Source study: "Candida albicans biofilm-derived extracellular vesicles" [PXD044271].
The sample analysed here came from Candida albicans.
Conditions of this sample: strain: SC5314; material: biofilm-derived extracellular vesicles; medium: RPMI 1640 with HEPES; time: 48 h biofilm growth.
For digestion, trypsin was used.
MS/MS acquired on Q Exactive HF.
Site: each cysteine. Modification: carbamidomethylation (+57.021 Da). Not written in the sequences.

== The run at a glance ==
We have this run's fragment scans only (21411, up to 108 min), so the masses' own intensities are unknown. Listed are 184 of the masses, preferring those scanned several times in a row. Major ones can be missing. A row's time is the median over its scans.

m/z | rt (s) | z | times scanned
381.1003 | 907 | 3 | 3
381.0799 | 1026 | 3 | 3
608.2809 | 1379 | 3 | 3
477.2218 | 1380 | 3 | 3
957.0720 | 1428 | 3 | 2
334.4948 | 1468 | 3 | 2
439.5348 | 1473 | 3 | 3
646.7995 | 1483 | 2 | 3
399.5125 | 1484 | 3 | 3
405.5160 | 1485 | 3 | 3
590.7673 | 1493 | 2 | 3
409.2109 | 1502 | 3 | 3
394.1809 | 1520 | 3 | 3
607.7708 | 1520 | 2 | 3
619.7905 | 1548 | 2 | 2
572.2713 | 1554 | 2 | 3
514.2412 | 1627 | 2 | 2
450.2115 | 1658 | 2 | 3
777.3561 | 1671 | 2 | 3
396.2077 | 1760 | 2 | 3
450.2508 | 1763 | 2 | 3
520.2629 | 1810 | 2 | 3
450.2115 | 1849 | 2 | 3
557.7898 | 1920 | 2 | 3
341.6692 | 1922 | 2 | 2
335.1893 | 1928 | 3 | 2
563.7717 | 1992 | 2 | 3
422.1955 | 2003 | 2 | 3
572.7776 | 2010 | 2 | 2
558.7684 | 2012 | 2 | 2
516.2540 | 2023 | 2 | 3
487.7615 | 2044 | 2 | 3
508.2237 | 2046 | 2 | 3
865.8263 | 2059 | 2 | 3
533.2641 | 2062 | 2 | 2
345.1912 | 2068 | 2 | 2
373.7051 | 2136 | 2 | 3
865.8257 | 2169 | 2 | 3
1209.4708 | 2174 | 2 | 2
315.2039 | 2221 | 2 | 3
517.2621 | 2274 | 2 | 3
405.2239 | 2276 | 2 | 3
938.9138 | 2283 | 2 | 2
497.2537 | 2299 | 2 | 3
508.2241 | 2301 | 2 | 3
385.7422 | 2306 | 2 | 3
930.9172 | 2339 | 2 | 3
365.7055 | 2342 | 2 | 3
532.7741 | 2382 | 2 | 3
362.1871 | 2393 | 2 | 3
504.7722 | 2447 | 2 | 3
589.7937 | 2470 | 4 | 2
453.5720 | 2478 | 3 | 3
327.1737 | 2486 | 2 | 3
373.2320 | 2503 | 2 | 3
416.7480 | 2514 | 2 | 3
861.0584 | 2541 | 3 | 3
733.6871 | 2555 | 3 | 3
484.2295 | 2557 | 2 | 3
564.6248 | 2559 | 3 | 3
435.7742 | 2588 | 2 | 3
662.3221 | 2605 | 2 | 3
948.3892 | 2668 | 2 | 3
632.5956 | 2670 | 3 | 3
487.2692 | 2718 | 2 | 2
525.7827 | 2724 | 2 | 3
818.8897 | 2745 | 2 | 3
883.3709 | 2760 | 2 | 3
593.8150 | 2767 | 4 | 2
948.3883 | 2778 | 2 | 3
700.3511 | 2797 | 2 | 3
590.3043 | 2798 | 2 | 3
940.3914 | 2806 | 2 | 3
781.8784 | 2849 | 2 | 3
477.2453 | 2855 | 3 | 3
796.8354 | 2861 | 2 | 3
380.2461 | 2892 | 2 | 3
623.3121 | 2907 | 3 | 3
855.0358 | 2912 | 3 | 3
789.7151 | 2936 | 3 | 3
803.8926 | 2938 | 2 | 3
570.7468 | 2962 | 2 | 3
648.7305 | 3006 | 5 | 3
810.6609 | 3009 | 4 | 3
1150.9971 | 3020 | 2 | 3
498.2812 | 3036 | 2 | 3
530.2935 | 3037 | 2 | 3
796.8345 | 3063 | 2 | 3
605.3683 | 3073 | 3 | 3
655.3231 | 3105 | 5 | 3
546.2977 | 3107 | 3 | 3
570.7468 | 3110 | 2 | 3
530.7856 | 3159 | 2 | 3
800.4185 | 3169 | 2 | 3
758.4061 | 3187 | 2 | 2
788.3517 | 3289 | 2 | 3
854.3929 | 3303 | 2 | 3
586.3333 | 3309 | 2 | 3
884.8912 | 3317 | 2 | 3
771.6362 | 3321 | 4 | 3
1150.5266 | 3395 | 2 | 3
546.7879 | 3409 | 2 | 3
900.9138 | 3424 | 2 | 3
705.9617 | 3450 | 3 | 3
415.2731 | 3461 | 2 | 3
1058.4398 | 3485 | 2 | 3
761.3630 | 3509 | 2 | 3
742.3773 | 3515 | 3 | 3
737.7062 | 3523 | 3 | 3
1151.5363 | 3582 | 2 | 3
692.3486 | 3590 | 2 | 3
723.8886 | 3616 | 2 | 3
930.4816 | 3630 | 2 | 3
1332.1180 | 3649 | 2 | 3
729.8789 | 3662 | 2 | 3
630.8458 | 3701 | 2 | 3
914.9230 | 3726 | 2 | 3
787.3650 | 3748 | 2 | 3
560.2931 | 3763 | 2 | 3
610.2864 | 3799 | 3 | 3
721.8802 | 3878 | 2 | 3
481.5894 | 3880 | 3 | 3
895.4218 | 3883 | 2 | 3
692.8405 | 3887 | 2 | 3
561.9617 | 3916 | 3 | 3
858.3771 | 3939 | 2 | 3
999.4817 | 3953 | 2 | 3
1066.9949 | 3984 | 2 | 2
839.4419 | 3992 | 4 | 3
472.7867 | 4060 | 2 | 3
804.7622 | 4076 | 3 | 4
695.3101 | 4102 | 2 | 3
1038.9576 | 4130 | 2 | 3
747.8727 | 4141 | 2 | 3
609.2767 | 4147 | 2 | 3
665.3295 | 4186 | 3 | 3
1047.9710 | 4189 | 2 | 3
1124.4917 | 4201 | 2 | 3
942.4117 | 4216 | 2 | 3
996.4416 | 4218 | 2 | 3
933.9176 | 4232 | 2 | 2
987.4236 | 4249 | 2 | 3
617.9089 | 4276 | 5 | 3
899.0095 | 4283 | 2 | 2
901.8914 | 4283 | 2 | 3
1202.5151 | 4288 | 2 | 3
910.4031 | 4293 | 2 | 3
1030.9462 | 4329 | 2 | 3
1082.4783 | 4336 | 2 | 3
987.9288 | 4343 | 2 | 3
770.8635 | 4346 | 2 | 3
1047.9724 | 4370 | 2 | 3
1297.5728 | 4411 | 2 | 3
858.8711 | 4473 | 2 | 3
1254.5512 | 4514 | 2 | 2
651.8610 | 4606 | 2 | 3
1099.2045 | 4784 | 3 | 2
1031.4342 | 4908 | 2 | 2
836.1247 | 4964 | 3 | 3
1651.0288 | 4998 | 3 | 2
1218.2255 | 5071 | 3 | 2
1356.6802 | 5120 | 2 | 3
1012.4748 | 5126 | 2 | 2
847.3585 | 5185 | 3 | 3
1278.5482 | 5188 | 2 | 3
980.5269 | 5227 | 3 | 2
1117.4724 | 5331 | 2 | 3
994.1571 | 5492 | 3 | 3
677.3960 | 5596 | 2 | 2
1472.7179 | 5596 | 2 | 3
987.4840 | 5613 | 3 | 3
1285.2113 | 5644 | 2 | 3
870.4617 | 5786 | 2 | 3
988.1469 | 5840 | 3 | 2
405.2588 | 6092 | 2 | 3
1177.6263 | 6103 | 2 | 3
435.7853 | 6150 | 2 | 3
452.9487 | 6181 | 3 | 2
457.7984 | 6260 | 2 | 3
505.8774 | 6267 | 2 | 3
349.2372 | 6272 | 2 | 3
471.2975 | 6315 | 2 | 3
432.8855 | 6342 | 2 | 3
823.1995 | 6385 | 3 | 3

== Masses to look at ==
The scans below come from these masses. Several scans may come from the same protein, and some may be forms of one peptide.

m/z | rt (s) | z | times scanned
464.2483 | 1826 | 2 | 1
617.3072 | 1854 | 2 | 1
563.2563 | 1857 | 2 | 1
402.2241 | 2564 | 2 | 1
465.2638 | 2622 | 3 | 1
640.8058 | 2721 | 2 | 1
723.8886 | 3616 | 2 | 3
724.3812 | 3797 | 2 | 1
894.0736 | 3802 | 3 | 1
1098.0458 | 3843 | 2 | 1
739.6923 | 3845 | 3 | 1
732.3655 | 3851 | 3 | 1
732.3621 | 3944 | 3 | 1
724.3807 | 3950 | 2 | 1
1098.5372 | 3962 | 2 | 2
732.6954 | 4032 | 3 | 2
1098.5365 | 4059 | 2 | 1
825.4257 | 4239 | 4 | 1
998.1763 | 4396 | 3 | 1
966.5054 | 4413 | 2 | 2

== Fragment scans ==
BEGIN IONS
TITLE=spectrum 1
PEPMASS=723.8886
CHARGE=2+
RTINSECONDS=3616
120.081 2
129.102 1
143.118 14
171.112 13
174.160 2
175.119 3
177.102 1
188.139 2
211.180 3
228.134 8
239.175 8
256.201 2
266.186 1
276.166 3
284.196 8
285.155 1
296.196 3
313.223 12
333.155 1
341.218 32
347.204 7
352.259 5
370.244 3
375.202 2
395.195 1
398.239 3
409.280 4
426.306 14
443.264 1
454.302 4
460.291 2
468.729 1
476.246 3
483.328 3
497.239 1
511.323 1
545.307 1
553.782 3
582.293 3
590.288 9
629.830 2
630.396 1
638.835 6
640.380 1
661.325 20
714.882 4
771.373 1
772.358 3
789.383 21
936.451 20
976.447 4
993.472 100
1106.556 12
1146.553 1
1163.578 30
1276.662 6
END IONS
Proposed sequence: GILGIGFQANEATR [99%]
From: a variant or close relative of Secreted aspartic protease 6 (SAP6, P43095)
Peaks accounted for: y9 = 993.472, b4 = 341.218, y11 = 1163.578, y7 = 789.383, y8 = 936.451, y6 = 661.325, a2 = 143.118, a5 = 426.306, b2 = 171.112, a4 = 313.223, y10 = 1106.556, y5 = 590.288, internal GIG = 228.134, b3 = 284.196, y3 = 347.204, y12 = 1276.662, y12++ = 638.835, b5 = 454.302, y9-NH3 = 976.447, precursor-H2O++ = 714.882, a6 = 483.328, y10++ = 553.782, y1 = 175.119, y7-NH3 = 772.358, y4 = 476.246, y2 = 276.166, y11++ = 582.293, y12-H2O++ = 629.830, internal GIGF = 375.202, a3 = 256.201, F immonium = 120.081, y8++ = 468.729, internal GFQ = 333.155, b7-H2O = 640.380, b3-H2O = 266.186, y7-H2O = 771.373, b6 = 511.323, y11-NH3 = 1146.553, y7++ = 395.195, y9++ = 497.239

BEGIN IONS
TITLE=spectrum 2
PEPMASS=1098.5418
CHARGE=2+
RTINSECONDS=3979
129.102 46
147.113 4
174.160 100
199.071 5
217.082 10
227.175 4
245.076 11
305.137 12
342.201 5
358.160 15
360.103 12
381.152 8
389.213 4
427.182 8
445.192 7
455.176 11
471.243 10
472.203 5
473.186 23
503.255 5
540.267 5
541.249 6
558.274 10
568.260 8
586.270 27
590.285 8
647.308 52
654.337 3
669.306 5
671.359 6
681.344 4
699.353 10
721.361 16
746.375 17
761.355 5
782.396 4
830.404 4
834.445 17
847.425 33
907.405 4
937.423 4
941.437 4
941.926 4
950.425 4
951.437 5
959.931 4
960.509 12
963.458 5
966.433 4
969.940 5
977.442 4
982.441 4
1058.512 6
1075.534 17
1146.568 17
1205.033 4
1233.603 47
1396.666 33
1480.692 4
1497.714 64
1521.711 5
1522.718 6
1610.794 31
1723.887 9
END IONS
Proposed sequence: LDN[Deamidated]EIITYSADITVGSNNQK [95%]
From: Secreted aspartic protease 6 (SAP6, P43095)
Peaks accounted for: y14 = 1497.714, y6 = 647.308, y12 = 1233.603, y1-H2O = 129.102, y13 = 1396.666, y8 = 847.425, y15 = 1610.794, b5 = 586.270, b4 = 473.186, y7 = 746.375, y10 = 1075.534, y11 = 1146.568, internal N[Deamidated]EI = 358.160, internal DN[Deamidated]E = 360.103, y9 = 960.509, internal N[Deamidated]E = 245.076, b4-H2O = 455.176, internal N[Deamidated]E-CO = 217.082, b6 = 699.353, internal N[Deamidated]EII = 471.243, a5 = 558.274, y16 = 1723.887, b5-H2O = 568.260, y5 = 590.285, a4 = 445.192, a6 = 671.359, y10-NH3 = 1058.512, y4 = 503.255, b8 = 963.458, y1 = 147.113, internal II = 227.175, b7-H2O = 782.396, y14-NH3 = 1480.692, y3 = 389.213, b6-H2O = 681.344, y8-NH3 = 830.404

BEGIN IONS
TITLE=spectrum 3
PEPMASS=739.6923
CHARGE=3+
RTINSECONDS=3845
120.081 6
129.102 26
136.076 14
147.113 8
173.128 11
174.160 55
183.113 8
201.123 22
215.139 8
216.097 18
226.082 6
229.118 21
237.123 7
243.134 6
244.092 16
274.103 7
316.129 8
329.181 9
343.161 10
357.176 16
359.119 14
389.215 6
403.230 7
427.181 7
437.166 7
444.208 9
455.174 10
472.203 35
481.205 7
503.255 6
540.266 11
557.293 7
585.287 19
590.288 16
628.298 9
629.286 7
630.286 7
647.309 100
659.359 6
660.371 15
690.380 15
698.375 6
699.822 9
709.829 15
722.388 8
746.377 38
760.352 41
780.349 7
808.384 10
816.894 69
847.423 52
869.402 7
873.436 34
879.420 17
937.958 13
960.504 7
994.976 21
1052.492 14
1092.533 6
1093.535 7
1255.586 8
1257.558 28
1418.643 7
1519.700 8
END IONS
Compared with scan 2, the neutral mass is about 20.99 Da heavier. Shared peaks include that scan's y1, y3, y4, y5, y6, y7, y8 and y9.
Proposed sequence: LDNEIITYSADITVGSNNQK + a sodium ion in place of a proton (+21.982 Da) (site open) [90%]
From: Secreted aspartic protease 6 (SAP6, P43095)
Peaks accounted for: y6 = 647.309, y15++ = 816.894, y8 = 847.423, y14++ = 760.352, y7 = 746.377, b4 = 472.203, y16++ = 873.436, b11 = 1257.558, y1-H2O = 129.102, a2 = 201.123, b2 = 229.118, y18++ = 994.976, b5 = 585.287, internal NE-CO = 216.097, internal NEI = 357.176, y5 = 590.288, internal NE = 244.092, y13++ = 709.829, y19++ = 1052.492, internal DNE = 359.119, Y immonium = 136.076, y17++ = 937.958, b4-NH3 = 455.174, b3 = 343.161, y15-NH3++ = 808.384, y12++ = 628.298, a4 = 444.208, y12 = 1255.586, internal IT = 215.139, y14 = 1519.700, y1 = 147.113, y6-NH3 = 630.286, a5 = 557.293, y9 = 960.504, y13 = 1418.643, internal NE-H2O = 226.082, y4 = 503.255, b6 = 698.375, internal EI = 243.134, y3 = 389.215

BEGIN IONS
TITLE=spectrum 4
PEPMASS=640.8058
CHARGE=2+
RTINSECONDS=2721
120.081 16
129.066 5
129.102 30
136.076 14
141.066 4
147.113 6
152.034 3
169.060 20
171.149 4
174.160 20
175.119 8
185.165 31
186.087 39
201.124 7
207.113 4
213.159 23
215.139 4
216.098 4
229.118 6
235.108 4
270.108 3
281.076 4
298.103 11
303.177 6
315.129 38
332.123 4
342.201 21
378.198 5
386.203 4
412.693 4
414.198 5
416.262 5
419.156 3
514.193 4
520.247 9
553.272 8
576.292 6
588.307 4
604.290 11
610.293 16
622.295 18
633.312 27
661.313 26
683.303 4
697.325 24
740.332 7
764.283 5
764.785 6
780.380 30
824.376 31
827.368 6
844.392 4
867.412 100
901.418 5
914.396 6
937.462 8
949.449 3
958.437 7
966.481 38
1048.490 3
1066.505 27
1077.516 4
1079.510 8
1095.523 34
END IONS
Proposed sequence: GQEVSFGCIQR [99%]
From: Uncharacterized protein (CAALFM_C110890CA, A0A1D8PEZ3)
Peaks accounted for: y7 = 867.412, b2 = 186.087, b3 = 315.129, y8 = 966.481, y9 = 1095.523, y6 = 780.380, y5 = 633.312, b2-NH3 = 169.060, F immonium = 120.081, b3-NH3 = 298.103, y1 = 175.119, internal EV-CO = 201.124, y4 = 576.292, y2 = 303.177, internal EV = 229.118, b4 = 414.198, y3 = 416.262, internal SF-CO = 207.113, internal SF = 235.108, y9-H2O = 1077.516, a4 = 386.203, y8-NH3 = 949.449

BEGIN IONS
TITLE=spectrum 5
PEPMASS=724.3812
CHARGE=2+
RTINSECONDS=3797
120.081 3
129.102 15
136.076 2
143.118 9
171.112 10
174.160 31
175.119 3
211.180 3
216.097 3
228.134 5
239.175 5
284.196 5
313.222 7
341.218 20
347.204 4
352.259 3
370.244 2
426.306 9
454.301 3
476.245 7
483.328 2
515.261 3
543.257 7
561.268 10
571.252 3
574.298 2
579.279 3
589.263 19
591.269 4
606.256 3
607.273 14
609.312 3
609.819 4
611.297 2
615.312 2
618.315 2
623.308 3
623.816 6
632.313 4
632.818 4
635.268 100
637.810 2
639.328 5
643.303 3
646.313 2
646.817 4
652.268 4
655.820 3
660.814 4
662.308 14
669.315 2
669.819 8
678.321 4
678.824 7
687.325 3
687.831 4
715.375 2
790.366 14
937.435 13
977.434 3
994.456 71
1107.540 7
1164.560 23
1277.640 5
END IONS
Against scan 1, this peptide measures about 0.99 Da heavier. Recurring here: that scan's b2, b3, b4, b5, y1, y3 and y4. Moved by the same mass: that scan's y5 to 591.269, y6 to 662.308, y7 to 790.366, y8 to 937.435, y9 to 994.456.
Proposed sequence: GILGIGFQAN[Deamidated]EATR [99%]
From: a variant or close relative of Secreted aspartic protease 6 (SAP6, P43095)
Peaks accounted for: y9 = 994.456, y11 = 1164.560, b4 = 341.218, y6 = 662.308, y7 = 790.366, y8 = 937.435, b2 = 171.112, a2 = 143.118, a5 = 426.306, y4 = 476.245, y10 = 1107.540, a4 = 313.222, b3 = 284.196, internal GIG = 228.134, y12 = 1277.640, y12++ = 639.328, y3 = 347.204, y5 = 591.269, b5 = 454.301, y1 = 175.119, F immonium = 120.081, y9-NH3 = 977.434, precursor-H2O++ = 715.375

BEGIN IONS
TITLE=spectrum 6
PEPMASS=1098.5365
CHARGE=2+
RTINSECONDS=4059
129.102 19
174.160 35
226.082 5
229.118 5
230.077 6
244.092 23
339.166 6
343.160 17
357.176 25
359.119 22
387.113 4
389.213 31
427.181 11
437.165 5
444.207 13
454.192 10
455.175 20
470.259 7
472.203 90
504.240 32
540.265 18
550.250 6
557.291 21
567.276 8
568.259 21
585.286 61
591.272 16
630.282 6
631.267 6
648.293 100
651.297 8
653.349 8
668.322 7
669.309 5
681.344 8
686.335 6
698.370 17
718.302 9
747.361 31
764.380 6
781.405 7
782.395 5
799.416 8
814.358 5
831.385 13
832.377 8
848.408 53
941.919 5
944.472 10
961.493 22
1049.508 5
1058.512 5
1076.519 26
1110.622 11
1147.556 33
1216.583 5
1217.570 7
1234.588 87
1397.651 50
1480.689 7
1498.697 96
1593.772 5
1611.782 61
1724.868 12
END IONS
Compared with scan 3, this peptide measures about 21.00 Da lighter. Recurring here: scan 3's b2, b3, b4, b5, b6 and y3. Moved by the same mass: scan 3's y12 to 1234.588, y13 to 1397.651, y14 to 1498.697.
Proposed sequence: LDNEIITYSADITVGSN[Deamidated]NQK [98%]
From: Secreted aspartic protease 6 (SAP6, P43095)
Peaks accounted for: y6 = 648.293, y14 = 1498.697, b4 = 472.203, y12 = 1234.588, y15 = 1611.782, b5 = 585.286, y8 = 848.408, y13 = 1397.651, y11 = 1147.556, y4 = 504.240, y3 = 389.213, y7 = 747.361, y10 = 1076.519, internal NEI = 357.176, internal NE = 244.092, internal DNE = 359.119, y9 = 961.493, b5-NH3 = 568.259, a5 = 557.291, b4-NH3 = 455.175, y1-H2O = 129.102, b3 = 343.160, b6 = 698.370, y5 = 591.272, a4 = 444.207, y8-NH3 = 831.385, y16 = 1724.868, b4-H2O = 454.192, b8-H2O = 944.472, b6-NH3 = 681.344, b5-H2O = 567.276, b7 = 799.416, y14-H2O = 1480.689, b11-H2O = 1217.570, internal NEII = 470.259, b7-H2O = 781.405, y6-H2O = 630.282, y6-NH3 = 631.267, internal DN = 230.077, internal NEI-H2O = 339.166, internal YSAD = 437.165, internal NE-H2O = 226.082, y12-H2O = 1216.583, y15-H2O = 1593.772, b9 = 1049.508, y10-H2O = 1058.512, b2 = 229.118, b7-NH3 = 782.395

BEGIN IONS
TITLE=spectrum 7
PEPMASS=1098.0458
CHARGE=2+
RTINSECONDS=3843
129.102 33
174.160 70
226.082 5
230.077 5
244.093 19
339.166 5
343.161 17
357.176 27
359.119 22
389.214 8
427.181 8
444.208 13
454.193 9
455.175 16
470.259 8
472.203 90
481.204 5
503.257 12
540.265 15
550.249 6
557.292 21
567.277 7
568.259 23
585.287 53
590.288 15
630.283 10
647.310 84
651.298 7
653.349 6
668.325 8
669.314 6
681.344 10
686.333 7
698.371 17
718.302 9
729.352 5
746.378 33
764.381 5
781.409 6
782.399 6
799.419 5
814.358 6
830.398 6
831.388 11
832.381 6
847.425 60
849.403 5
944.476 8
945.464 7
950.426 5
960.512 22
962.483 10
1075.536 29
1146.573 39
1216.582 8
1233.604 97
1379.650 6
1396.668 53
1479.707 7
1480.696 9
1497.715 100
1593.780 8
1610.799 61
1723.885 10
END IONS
Against scan 6, the neutral mass is about 0.98 Da lighter. The peaks in common include scan 6's b3, b4, b5, b6, b7 and y3. Moved by the same mass: that scan's y4 to 503.257, y5 to 590.288, y6 to 647.310, y7 to 746.378, y8 to 847.425.
Proposed sequence: LDNEIITYSADITVGSNNQK [99%]
From: Secreted aspartic protease 6 (SAP6, P43095)
Peaks accounted for: y14 = 1497.715, y12 = 1233.604, b4 = 472.203, y6 = 647.310, y15 = 1610.799, y8 = 847.425, b5 = 585.287, y13 = 1396.668, y11 = 1146.573, y1-H2O = 129.102, y7 = 746.378, y10 = 1075.536, internal NEI = 357.176, b5-NH3 = 568.259, y9 = 960.512, internal DNE = 359.119, a5 = 557.292, internal NE = 244.093, b3 = 343.161, b6 = 698.371, b4-NH3 = 455.175, y5 = 590.288, a4 = 444.208, y4 = 503.257, y16 = 1723.885, y6-NH3 = 630.283, b6-NH3 = 681.344, b8 = 962.483, b4-H2O = 454.193, y14-NH3 = 1480.696, b8-H2O = 944.476, y12-NH3 = 1216.582, y15-NH3 = 1593.780, internal NEII = 470.259, y3 = 389.214, b5-H2O = 567.277, y14-H2O = 1479.707, y8-NH3 = 830.398, b7-H2O = 781.409, y13-NH3 = 1379.650, b7-NH3 = 782.399, b7 = 799.419, internal NE-H2O = 226.082, internal DN = 230.077, internal NEI-H2O = 339.166, y7-NH3 = 729.352

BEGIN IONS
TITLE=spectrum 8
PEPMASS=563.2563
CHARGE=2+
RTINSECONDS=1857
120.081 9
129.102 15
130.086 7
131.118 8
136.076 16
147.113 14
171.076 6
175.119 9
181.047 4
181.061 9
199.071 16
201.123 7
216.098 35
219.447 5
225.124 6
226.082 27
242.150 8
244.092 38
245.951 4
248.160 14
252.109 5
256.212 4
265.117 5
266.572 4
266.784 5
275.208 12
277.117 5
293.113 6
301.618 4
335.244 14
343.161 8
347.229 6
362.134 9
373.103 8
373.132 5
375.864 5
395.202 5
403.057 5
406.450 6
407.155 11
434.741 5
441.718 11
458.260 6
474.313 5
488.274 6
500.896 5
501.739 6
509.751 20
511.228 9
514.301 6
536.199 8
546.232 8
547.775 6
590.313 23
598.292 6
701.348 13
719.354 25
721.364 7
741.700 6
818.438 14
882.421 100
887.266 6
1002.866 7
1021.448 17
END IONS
Proposed sequence: NEYENEVTK [99%]
From: Phosducin domain-containing protein (CAALFM_C210120WA, A0A1D8PIN9)
Peaks accounted for: y7 = 882.421, b2 = 244.092, a2 = 216.098, b2-H2O = 226.082, y6 = 719.354, y5 = 590.313, Y immonium = 136.076, y1-H2O = 129.102, y2 = 248.160, y1 = 147.113, y6-H2O = 701.348, b3 = 407.155, y7++ = 441.718, internal NEV = 343.161, b4 = 536.199, y1-NH3 = 130.086, internal VT = 201.123, y3 = 347.229, y4-H2O = 458.260, internal EY = 293.113, internal EY-CO = 265.117, internal ENE = 373.132

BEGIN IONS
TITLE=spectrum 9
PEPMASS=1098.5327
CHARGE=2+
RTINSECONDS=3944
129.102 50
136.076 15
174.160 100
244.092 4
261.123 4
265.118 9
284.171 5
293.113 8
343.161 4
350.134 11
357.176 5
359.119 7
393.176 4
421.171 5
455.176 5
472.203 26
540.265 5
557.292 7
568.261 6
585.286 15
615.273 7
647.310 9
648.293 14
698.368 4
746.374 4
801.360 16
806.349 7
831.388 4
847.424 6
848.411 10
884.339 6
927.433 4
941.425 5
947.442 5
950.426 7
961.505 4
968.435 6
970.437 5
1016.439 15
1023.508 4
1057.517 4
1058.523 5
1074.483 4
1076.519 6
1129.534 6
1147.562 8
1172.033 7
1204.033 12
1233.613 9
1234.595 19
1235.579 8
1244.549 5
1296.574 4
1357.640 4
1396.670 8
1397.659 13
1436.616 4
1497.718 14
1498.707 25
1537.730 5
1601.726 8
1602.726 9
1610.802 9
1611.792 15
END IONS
Proposed sequence: LDNEIITYSADITVGSN[Deamidated]NQK [45%]; else LDNEIITYSADITVGSNN[Deamidated]QK [25%]; else LDNEIITYSADITVGSNNQ[Deamidated]K [10%]
The fragments leave the site open.
From: Secreted aspartic protease 6 (SAP6, P43095), if the peptide is right
Peaks accounted for under the best match: y1-H2O = 129.102, b4 = 472.203, y14 = 1498.707, y12 = 1234.595, Y immonium = 136.076, y15 = 1611.792, b5 = 585.286, y6 = 648.293, y13 = 1397.659, y8 = 848.411, b11 = 1235.579, y11 = 1147.562, internal DNE = 359.119, a5 = 557.292, y10 = 1076.519, y11-H2O = 1129.534, b5-NH3 = 568.261, y10-H2O = 1058.523, internal NEI = 357.176, b4-NH3 = 455.176, b6 = 698.368, y8-NH3 = 831.388, b3 = 343.161, y9 = 961.505

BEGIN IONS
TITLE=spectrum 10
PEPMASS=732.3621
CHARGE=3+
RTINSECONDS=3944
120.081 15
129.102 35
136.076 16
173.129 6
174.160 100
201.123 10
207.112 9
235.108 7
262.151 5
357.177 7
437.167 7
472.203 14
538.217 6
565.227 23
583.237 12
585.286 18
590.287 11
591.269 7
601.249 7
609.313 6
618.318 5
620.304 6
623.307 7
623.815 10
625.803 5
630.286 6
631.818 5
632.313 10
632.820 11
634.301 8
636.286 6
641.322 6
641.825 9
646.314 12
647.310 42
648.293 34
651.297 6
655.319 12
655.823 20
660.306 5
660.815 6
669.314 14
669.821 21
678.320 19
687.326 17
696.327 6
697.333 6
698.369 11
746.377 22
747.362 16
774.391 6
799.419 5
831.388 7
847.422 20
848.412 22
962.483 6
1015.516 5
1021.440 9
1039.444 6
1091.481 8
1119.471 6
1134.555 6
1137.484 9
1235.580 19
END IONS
The same neutral mass as scan 7, in a different charge state, but 2 min later. The peaks in common include scan 7's b5, b6, b7, b8, y5, y6, y7 and y8.
Proposed sequence: LDNEIITYSADITVGSNNQK [99%]
From: Secreted aspartic protease 6 (SAP6, P43095)
Peaks accounted for: y6 = 647.310, y1-H2O = 129.102, y7 = 746.377, y8 = 847.422, b11 = 1235.580, b5 = 585.286, Y immonium = 136.076, b4 = 472.203, b6 = 698.369, y5 = 590.287, a2 = 201.123, internal YSAD = 437.167, internal NEI = 357.177, b8 = 962.483, y6-NH3 = 630.286, y17+++ = 618.318, b7 = 799.419

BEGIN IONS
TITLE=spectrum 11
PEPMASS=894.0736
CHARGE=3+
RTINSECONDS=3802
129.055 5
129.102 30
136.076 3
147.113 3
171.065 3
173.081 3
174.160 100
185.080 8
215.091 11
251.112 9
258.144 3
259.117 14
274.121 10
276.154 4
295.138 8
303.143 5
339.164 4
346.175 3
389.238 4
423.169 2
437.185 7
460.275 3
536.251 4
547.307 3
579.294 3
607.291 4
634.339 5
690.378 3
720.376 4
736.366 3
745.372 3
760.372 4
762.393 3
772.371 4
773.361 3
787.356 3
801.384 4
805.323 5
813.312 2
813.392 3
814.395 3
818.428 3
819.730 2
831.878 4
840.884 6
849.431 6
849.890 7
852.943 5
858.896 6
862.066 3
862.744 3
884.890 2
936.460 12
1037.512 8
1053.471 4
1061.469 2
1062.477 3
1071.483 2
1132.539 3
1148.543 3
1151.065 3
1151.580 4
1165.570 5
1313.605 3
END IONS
Proposed sequence: LCYVALDFEQEM[Oxidation]QTSSQSSAIEK [99%]
From: Actin (ACT1, P14235)
Peaks accounted for: y1-H2O = 129.102, y9 = 936.460, b2 = 274.121, y10 = 1037.512, b3 = 437.185, y8 = 849.431, y6 = 634.339, y11 = 1165.570, b6 = 720.376, b4 = 536.251, y3 = 389.238, b5 = 607.291, y2 = 276.154, y7-NH3 = 745.372, y5 = 547.307, y1 = 147.113, y7 = 762.393, Y immonium = 136.076, y2-H2O = 258.144, y4 = 460.275, a5 = 579.294, y11-NH3 = 1148.543, internal CYV = 423.169

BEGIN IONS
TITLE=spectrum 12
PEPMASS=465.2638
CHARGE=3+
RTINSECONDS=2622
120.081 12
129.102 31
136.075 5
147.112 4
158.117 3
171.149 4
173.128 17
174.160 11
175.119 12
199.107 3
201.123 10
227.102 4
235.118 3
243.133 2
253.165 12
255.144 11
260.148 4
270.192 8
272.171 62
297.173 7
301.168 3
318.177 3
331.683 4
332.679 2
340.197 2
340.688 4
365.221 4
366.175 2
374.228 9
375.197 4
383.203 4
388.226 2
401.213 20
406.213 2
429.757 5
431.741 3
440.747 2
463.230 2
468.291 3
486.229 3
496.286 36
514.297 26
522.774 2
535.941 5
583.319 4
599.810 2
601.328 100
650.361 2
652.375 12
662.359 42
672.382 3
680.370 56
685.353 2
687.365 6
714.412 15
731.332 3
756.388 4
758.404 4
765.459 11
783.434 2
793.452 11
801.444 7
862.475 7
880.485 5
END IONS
Proposed sequence: unidentified

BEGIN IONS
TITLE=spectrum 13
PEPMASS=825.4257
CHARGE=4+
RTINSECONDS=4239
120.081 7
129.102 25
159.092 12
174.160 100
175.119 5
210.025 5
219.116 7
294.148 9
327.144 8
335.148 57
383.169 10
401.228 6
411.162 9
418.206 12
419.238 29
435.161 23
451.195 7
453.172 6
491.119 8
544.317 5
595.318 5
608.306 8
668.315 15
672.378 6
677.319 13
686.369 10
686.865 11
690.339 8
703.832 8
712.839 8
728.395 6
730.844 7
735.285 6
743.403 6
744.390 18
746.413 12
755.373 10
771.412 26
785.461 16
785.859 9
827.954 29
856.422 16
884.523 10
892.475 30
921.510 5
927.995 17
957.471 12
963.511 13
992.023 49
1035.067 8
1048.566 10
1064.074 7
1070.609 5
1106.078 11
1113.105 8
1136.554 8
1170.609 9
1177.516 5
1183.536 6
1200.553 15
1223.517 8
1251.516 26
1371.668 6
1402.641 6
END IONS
Proposed sequence: FRAPEALFRPADLGLEAAGIDQTTFNSIM[Oxidation]K at M+3 [90%]
From: Actin (ACT1, P14235)
Peaks accounted for: b19++ = 992.023, b16++ = 892.475, b15++ = 827.954, b14++ = 771.412, y1-H2O = 129.102, b17++ = 927.995, y7 = 856.422, y10 = 1200.553, y12-NH3++ = 677.319, b18++ = 963.511, y8 = 957.471, b21++ = 1106.078, b20++ = 1048.566, y6 = 755.373, y2 = 294.148, y13-NH3++ = 712.839, y5 = 608.306, y10-CH4SO = 1136.554, F immonium = 120.081, y10-NH3 = 1183.536, internal FRP = 401.228, b16+++ = 595.318

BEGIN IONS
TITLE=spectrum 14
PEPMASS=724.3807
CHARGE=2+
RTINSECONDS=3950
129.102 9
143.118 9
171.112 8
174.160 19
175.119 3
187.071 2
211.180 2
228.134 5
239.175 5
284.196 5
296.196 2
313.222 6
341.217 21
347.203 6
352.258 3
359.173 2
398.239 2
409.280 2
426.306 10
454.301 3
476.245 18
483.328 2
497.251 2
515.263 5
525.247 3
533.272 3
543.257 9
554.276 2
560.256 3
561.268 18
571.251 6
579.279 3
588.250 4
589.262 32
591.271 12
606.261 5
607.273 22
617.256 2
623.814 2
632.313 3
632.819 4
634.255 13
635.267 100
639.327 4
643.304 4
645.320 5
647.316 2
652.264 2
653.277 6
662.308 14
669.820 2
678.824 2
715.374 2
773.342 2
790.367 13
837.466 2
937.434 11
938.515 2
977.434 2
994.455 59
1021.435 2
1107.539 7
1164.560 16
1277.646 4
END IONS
Same precursor as scan 5, but 3 min later. The peaks in common include that scan's y6, y7, y8, y9, y10, y11, y12 and y12++.
Proposed sequence: GILGIGFQAN[Deamidated]EATR [99%]
From: a variant or close relative of Secreted aspartic protease 6 (SAP6, P43095)
Peaks accounted for: y9 = 994.455, b4 = 341.217, y4 = 476.245, y11 = 1164.560, y6 = 662.308, y7 = 790.367, y5 = 591.271, y8 = 937.434, a5 = 426.306, a2 = 143.118, b2 = 171.112, y10 = 1107.539, a4 = 313.222, y3 = 347.203, internal GIG = 228.134, b3 = 284.196, y12 = 1277.646, y12++ = 639.327, b5 = 454.301, y1 = 175.119, y7-NH3 = 773.342, precursor-H2O++ = 715.374, y9-NH3 = 977.434, y10++ = 554.276

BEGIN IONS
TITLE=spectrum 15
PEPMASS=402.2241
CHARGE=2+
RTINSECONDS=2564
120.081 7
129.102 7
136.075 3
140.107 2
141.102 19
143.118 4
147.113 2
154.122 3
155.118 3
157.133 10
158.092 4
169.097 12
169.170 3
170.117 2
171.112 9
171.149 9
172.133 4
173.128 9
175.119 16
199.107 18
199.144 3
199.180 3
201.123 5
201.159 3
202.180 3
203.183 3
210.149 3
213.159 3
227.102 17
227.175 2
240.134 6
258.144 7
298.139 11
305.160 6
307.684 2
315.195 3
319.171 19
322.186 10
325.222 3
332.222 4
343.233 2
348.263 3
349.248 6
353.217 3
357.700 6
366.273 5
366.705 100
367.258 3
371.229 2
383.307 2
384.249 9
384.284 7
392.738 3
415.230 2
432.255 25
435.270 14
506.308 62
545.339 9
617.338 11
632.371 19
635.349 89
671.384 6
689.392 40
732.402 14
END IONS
Proposed sequence: APEALFR [99%]
From: Actin (ACT1, P14235)
Peaks accounted for: y6++ = 366.705, y5 = 635.349, y4 = 506.308, a2 = 141.102, internal PE-CO = 199.107, internal PE = 227.102, y1 = 175.119, y6 = 732.402, y3 = 435.270, b2 = 169.097, y5-H2O = 617.338, b3 = 298.139, y2 = 322.186, F immonium = 120.081, y6-H2O++ = 357.700, y2-NH3 = 305.160, y1-NH3 = 158.092

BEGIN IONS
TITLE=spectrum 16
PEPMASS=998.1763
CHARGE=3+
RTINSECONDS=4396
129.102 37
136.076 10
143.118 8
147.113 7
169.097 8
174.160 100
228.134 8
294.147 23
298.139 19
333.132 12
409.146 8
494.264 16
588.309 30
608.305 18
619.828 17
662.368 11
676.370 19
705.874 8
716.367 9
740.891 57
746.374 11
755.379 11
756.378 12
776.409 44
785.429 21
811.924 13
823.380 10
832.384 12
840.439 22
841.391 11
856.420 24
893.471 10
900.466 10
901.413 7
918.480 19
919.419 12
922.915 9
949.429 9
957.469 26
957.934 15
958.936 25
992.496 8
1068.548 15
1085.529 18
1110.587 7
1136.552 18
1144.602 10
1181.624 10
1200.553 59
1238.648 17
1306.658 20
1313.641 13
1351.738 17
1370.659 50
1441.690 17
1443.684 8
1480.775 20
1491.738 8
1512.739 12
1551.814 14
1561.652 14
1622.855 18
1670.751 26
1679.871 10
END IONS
Proposed sequence: APEALFRPADLGLEAAGIDQTTFNSIM[Oxidation]K [99%]
From: Actin (ACT1, P14235)
Peaks accounted for: y10 = 1200.553, b14++ = 740.891, y12 = 1370.659, b15++ = 776.409, y1-H2O = 129.102, y8 = 957.469, y7 = 856.420, y2 = 294.147, b17++ = 840.439, b7 = 785.429, b14 = 1480.775, y12-CH4SO = 1306.658, b3 = 298.139, b13++ = 676.370, y9 = 1085.529, y5 = 608.305, y10-CH4SO = 1136.552, b16 = 1622.855, b12++ = 619.828, b12 = 1238.648, y13 = 1441.690, b13 = 1351.738, y4 = 494.264, b10 = 1068.548, b15 = 1551.814, b16++ = 811.924, y11 = 1313.641, y14 = 1512.739, y6 = 755.379, y8-CH4SO = 893.471, b17 = 1679.871, b11 = 1181.624, precursor-NH3+++ = 992.496, b2 = 169.097, y1 = 147.113

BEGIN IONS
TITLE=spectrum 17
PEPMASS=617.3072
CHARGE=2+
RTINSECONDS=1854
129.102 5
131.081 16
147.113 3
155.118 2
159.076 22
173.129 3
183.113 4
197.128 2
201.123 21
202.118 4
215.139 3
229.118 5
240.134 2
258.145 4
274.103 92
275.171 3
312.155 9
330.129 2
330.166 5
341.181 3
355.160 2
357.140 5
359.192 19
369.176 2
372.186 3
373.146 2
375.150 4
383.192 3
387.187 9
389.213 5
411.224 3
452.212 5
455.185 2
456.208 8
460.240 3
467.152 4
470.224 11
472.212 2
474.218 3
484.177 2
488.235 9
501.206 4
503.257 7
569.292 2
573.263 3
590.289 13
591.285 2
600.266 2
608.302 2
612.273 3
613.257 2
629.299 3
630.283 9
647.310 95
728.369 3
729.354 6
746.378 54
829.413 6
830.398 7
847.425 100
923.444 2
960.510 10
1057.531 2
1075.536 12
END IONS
Compared with scan 10, this peptide measures about 961.46 Da lighter. The peaks in common include that scan's y5, y6, y7 and y8.
Proposed sequence: SADITVGSNNQK [99%]
From: Secreted aspartic protease 6 (SAP6, P43095)
Peaks accounted for: y8 = 847.425, y6 = 647.310, b3 = 274.103, y7 = 746.378, b2 = 159.076, internal TV = 201.123, a4 = 359.192, a2 = 131.081, y5 = 590.289, y10 = 1075.536, b5-H2O = 470.224, y9 = 960.510, b4 = 387.187, internal DIT-H2O = 312.155, b5 = 488.235, y6-NH3 = 630.283, y4 = 503.257, y8-NH3 = 830.398, y7-NH3 = 729.354, y8-H2O = 829.413, internal DI = 229.118, y3 = 389.213, internal DIT = 330.166, y1-H2O = 129.102, internal TV-H2O = 183.113, y2-NH3 = 258.145, y5-NH3 = 573.263, y1 = 147.113, y6-H2O = 629.299, y2 = 275.171, internal IT = 215.139, y7-H2O = 728.369, internal TV-CO = 173.129, a5 = 460.240, y3-NH3 = 372.186, b4-H2O = 369.176, b6-H2O = 569.292, internal GSNN = 373.146, precursor-H2O++ = 608.302, internal IT-H2O = 197.128, y10-H2O = 1057.531

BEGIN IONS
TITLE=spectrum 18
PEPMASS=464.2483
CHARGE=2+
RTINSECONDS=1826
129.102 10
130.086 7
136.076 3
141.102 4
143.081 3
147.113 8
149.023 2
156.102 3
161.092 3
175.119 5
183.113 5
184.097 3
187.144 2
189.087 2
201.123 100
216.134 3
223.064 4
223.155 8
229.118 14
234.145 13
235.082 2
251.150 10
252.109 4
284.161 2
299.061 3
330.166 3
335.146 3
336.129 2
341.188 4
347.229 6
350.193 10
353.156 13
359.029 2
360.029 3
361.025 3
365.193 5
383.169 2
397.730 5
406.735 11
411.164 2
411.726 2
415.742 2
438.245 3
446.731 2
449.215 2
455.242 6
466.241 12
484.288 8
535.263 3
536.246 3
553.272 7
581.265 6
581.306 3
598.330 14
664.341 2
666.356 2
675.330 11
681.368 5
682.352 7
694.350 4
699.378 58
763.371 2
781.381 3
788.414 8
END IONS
Proposed sequence: DLTNHLSK [99%]
From: Actin (ACT1, P14235)
Peaks accounted for: a2 = 201.123, y6 = 699.378, b2 = 229.118, y5 = 598.330, internal TNH = 353.156, y2 = 234.145, internal LTNH = 466.241, y7++ = 406.735, y6++ = 350.193, internal HL = 251.150, y1-H2O = 129.102, y4 = 484.288, internal HL-CO = 223.155, y1 = 147.113, y6-NH3 = 682.352, a5 = 553.272, y1-NH3 = 130.086, y3 = 347.229, precursor-H2O++ = 455.242, b5 = 581.265, internal NHL = 365.193, y7-H2O++ = 397.730, y6-H2O = 681.368, b6 = 694.350, internal NH = 252.109, y6-H2O++ = 341.188, b7 = 781.381, b3 = 330.166, y5-NH3 = 581.306, internal TNH-H2O = 335.146, y2-H2O = 216.134, a6 = 666.356, b7-H2O = 763.371

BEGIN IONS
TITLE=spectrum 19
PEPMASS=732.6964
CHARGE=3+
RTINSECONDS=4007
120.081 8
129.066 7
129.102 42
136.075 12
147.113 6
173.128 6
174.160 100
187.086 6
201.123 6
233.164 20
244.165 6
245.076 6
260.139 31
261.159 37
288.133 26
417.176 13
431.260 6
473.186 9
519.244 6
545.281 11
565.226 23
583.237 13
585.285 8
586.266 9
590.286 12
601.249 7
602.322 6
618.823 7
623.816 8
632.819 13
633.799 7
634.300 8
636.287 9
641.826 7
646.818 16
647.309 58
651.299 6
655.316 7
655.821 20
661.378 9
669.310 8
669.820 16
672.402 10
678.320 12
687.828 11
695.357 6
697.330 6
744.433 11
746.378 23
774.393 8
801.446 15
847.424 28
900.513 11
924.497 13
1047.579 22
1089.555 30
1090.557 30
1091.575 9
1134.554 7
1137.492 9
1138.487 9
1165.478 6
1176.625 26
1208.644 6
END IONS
Same neutral mass as scan 2, in a different charge state and at about the same time. The peaks in common include scan 2's b4, b5, y1, y5, y6, y7 and y8.
Proposed sequence: LDN[Deamidated]EIITYSADITVGSNNQK [80%]; else LDNEIITYSADITVGSNNQK at M+1 [5%]
A deamidated peptide is hard to tell from a heavier isotope of the unmodified one.
From: Secreted aspartic protease 6 (SAP6, P43095)
Peaks accounted for under the best match: y6 = 647.309, y1-H2O = 129.102, y8 = 847.424, y7 = 746.378, y5 = 590.286, Y immonium = 136.075, b5 = 586.266, b4 = 473.186, a2 = 201.123, y1 = 147.113

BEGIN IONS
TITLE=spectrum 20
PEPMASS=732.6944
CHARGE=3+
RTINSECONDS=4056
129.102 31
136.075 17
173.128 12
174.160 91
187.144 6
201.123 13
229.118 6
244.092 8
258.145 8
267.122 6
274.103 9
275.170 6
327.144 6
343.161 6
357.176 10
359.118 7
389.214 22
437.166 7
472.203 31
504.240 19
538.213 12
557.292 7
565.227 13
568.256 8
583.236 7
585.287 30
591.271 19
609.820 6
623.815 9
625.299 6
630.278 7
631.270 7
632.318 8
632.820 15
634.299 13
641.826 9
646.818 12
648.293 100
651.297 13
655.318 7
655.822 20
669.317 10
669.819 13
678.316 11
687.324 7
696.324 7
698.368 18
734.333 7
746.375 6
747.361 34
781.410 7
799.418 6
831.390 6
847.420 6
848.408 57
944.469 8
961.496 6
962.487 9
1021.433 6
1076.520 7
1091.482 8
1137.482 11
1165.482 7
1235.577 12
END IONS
Same neutral mass as scan 6, at another charge and at about the same time. The peaks in common include that scan's y3, y4, y5, y6, y7, y8, y9 and y10.
Proposed sequence: LDNEIITYSADITVGSN[Deamidated]NQK [95%]
From: Secreted aspartic protease 6 (SAP6, P43095)
Peaks accounted for: y6 = 648.293, y8 = 848.408, y7 = 747.361, y1-H2O = 129.102, b4 = 472.203, b5 = 585.287, y3 = 389.214, y4 = 504.240, y5 = 591.271, b6 = 698.368, Y immonium = 136.075, a2 = 201.123, b11 = 1235.577, internal NEI = 357.176, b8 = 962.487, internal SAD = 274.103, y2-NH3 = 258.145, internal NE = 244.092, b5-NH3 = 568.256, b8-H2O = 944.469, b7-H2O = 781.410, internal YSAD = 437.166, internal DNE = 359.118, a5 = 557.292, y10 = 1076.520, y6-NH3 = 631.270, y6-H2O = 630.278, y2 = 275.170, b3 = 343.161, b2 = 229.118, b7 = 799.418, y8-NH3 = 831.390, y9 = 961.496

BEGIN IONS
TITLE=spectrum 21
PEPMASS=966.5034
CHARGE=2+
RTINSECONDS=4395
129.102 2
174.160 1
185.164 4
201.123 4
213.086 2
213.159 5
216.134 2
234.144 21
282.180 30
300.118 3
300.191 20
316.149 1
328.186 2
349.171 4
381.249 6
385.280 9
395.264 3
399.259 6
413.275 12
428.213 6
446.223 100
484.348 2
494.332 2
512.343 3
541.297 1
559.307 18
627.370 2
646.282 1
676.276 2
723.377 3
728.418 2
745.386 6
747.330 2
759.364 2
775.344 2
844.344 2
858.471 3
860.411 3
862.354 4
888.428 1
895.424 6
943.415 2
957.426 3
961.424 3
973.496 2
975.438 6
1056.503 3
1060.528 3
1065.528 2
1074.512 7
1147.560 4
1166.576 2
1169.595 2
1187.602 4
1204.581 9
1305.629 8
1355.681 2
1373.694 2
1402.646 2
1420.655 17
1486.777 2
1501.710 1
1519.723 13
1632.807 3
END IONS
Proposed sequence: LSVIVDTGSSDLWIPDSK [99%]
From: Secreted aspartic protease 6 (SAP6, P43095)
Peaks accounted for: y4 = 446.223, b3-H2O = 282.180, y2 = 234.144, b3 = 300.191, y5 = 559.307, y13 = 1420.655, y14 = 1519.723, b4 = 413.275, a4 = 385.280, y11 = 1204.581, y12 = 1305.629, internal SVIV = 399.259, y4-H2O = 428.213, y6 = 745.386, internal VI = 213.159, internal VI-CO = 185.164, y10 = 1147.560, y3 = 349.171, b2 = 201.123, b12 = 1187.602, y7 = 858.471, internal PDS = 300.118, b5 = 512.343, y9 = 1060.528, y15 = 1632.807, b4-H2O = 395.264, y8 = 973.496, b13 = 1373.694, internal IVD = 328.186, b14 = 1486.777, a5 = 484.348, y1-H2O = 129.102, b12-H2O = 1169.595, y13-H2O = 1402.646, y2-H2O = 216.134, b5-H2O = 494.332, b6 = 627.370, b13-H2O = 1355.681, internal PD = 213.086, b7 = 728.418, y5-H2O = 541.297, y14-H2O = 1501.710, internal VDT = 316.149

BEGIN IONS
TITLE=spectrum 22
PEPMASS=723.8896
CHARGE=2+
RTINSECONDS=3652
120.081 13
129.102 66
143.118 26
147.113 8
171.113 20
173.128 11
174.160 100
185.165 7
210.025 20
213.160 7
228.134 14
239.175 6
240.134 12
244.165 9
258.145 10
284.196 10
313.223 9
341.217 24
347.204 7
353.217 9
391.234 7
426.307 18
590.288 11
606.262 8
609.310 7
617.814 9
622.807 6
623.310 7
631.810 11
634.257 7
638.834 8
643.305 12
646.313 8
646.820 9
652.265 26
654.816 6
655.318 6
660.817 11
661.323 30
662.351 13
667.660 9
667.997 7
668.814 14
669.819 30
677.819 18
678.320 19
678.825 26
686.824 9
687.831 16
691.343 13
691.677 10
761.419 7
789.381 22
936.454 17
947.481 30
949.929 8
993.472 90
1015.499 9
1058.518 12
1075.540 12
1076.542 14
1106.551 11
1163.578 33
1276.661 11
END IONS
Same precursor as scan 1. Recurring here: scan 1's y6, y7, y8, y9, y10, y11, y12 and y12++.
Proposed sequence: GILGIGFQANEATR [99%]
From: a variant or close relative of Secreted aspartic protease 6 (SAP6, P43095)
Peaks accounted for: y9 = 993.472, y11 = 1163.578, y6 = 661.323, a2 = 143.118, b4 = 341.217, y7 = 789.381, b2 = 171.113, y8 = 936.454, internal GIG = 228.134, F immonium = 120.081, y12 = 1276.661, y5 = 590.288, y10 = 1106.551, b3 = 284.196, a4 = 313.223, y12++ = 638.834, y3 = 347.204

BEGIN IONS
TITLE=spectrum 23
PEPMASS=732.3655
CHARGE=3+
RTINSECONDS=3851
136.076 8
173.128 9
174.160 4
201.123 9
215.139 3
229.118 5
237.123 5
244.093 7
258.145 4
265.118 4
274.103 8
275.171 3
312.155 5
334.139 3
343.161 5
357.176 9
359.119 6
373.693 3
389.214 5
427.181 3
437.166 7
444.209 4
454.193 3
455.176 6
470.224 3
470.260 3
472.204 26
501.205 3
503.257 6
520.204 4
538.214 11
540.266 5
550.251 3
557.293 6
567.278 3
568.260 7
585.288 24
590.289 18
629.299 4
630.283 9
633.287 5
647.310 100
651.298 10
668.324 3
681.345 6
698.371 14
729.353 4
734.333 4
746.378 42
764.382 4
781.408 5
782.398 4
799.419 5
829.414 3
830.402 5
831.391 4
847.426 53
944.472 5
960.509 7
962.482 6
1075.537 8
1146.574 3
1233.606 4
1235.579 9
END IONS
The same neutral mass as scan 7, at another charge and at about the same time. The peaks in common include that scan's y5, y6, y7, y8, y9, y10, y11 and y12.
Proposed sequence: LDNEIITYSADITVGSNNQK [99%]
From: Secreted aspartic protease 6 (SAP6, P43095)
Peaks accounted for: y6 = 647.310, y8 = 847.426, y7 = 746.378, b4 = 472.204, b5 = 585.288, y5 = 590.289, b6 = 698.371, y6-NH3 = 630.283, b11 = 1235.579, a2 = 201.123, internal NEI = 357.176, y10 = 1075.537, Y immonium = 136.076, internal SAD = 274.103, b5-NH3 = 568.260, internal YSAD = 437.166, y9 = 960.509, internal NE = 244.093, internal DNE = 359.119, b8 = 962.482, y4 = 503.257, b6-NH3 = 681.345, a5 = 557.293, b4-NH3 = 455.176, b7 = 799.419, b8-H2O = 944.472, y8-NH3 = 830.402, b7-H2O = 781.408, y3 = 389.214, internal TY-CO = 237.123, b2 = 229.118, b3 = 343.161, y12 = 1233.606, internal TY = 265.118, a4 = 444.209, y7-NH3 = 729.353, y6-H2O = 629.299, y2-NH3 = 258.145, b7-NH3 = 782.398, y11 = 1146.574, y8-H2O = 829.414, internal IT = 215.139, y7++ = 373.693, b5-H2O = 567.278, b4-H2O = 454.193, y2 = 275.171, internal NEII = 470.260

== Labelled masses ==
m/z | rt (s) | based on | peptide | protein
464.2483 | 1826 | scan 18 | DLTNHLSK | ACT1
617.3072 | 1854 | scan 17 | SADITVGSNNQK | SAP6
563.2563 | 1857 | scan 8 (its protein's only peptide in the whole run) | NEYENEVTK | Phosducin domain-containing protein (A0A1D8PIN9) (rests on one peptide)
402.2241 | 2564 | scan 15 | APEALFR | ACT1
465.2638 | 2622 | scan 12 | no label | -
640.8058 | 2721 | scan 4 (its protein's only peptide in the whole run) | GQEVSFGCIQR | Uncharacterized protein (A0A1D8PEZ3) (rests on one peptide)
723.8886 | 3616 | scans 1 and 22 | GILGIGFQANEATR | a variant or close relative of SAP6
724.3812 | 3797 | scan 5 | GILGIGFQAN[Deamidated]EATR | a variant or close relative of SAP6
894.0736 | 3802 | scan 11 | LCYVALDFEQEM[Oxidation]QTSSQSSAIEK | ACT1
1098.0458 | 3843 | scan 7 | LDNEIITYSADITVGSNNQK | SAP6
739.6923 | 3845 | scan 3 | LDNEIITYSADITVGSNNQK, carrying a sodium ion in place of a proton (+21.982 Da) at an undetermined site | SAP6
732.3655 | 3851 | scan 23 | LDNEIITYSADITVGSNNQK | SAP6
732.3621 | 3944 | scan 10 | LDNEIITYSADITVGSNNQK | SAP6
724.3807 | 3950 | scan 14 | GILGIGFQAN[Deamidated]EATR | a variant or close relative of SAP6
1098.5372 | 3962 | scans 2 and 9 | LDN[Deamidated]EIITYSADITVGSNNQK | SAP6
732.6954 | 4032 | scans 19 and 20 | LDNEIITYSADITVGSN[Deamidated]NQK | SAP6
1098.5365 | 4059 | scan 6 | LDNEIITYSADITVGSN[Deamidated]NQK | SAP6
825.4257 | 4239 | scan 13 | FRAPEALFRPADLGLEAAGIDQTTFNSIM[Oxidation]K at M+3 | ACT1
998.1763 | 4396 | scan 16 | APEALFRPADLGLEAAGIDQTTFNSIM[Oxidation]K | ACT1
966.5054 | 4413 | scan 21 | LSVIVDTGSSDLWIPDSK | SAP6

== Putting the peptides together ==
- Scans 1, 2, 3, 5, 6, 7, 10, 14, 17, 19, 20, 21, 22 and 23: 4 peptides of Secreted aspartic protease 6 (SAP6, P43095) or of its close relatives. Scan 9 may belong here too.
- Scans 11, 13, 15, 16 and 18: 5 peptides of Actin (ACT1, P14235). These scans cover residues 185-192, 217-239 and 256-285 of its 376 residues.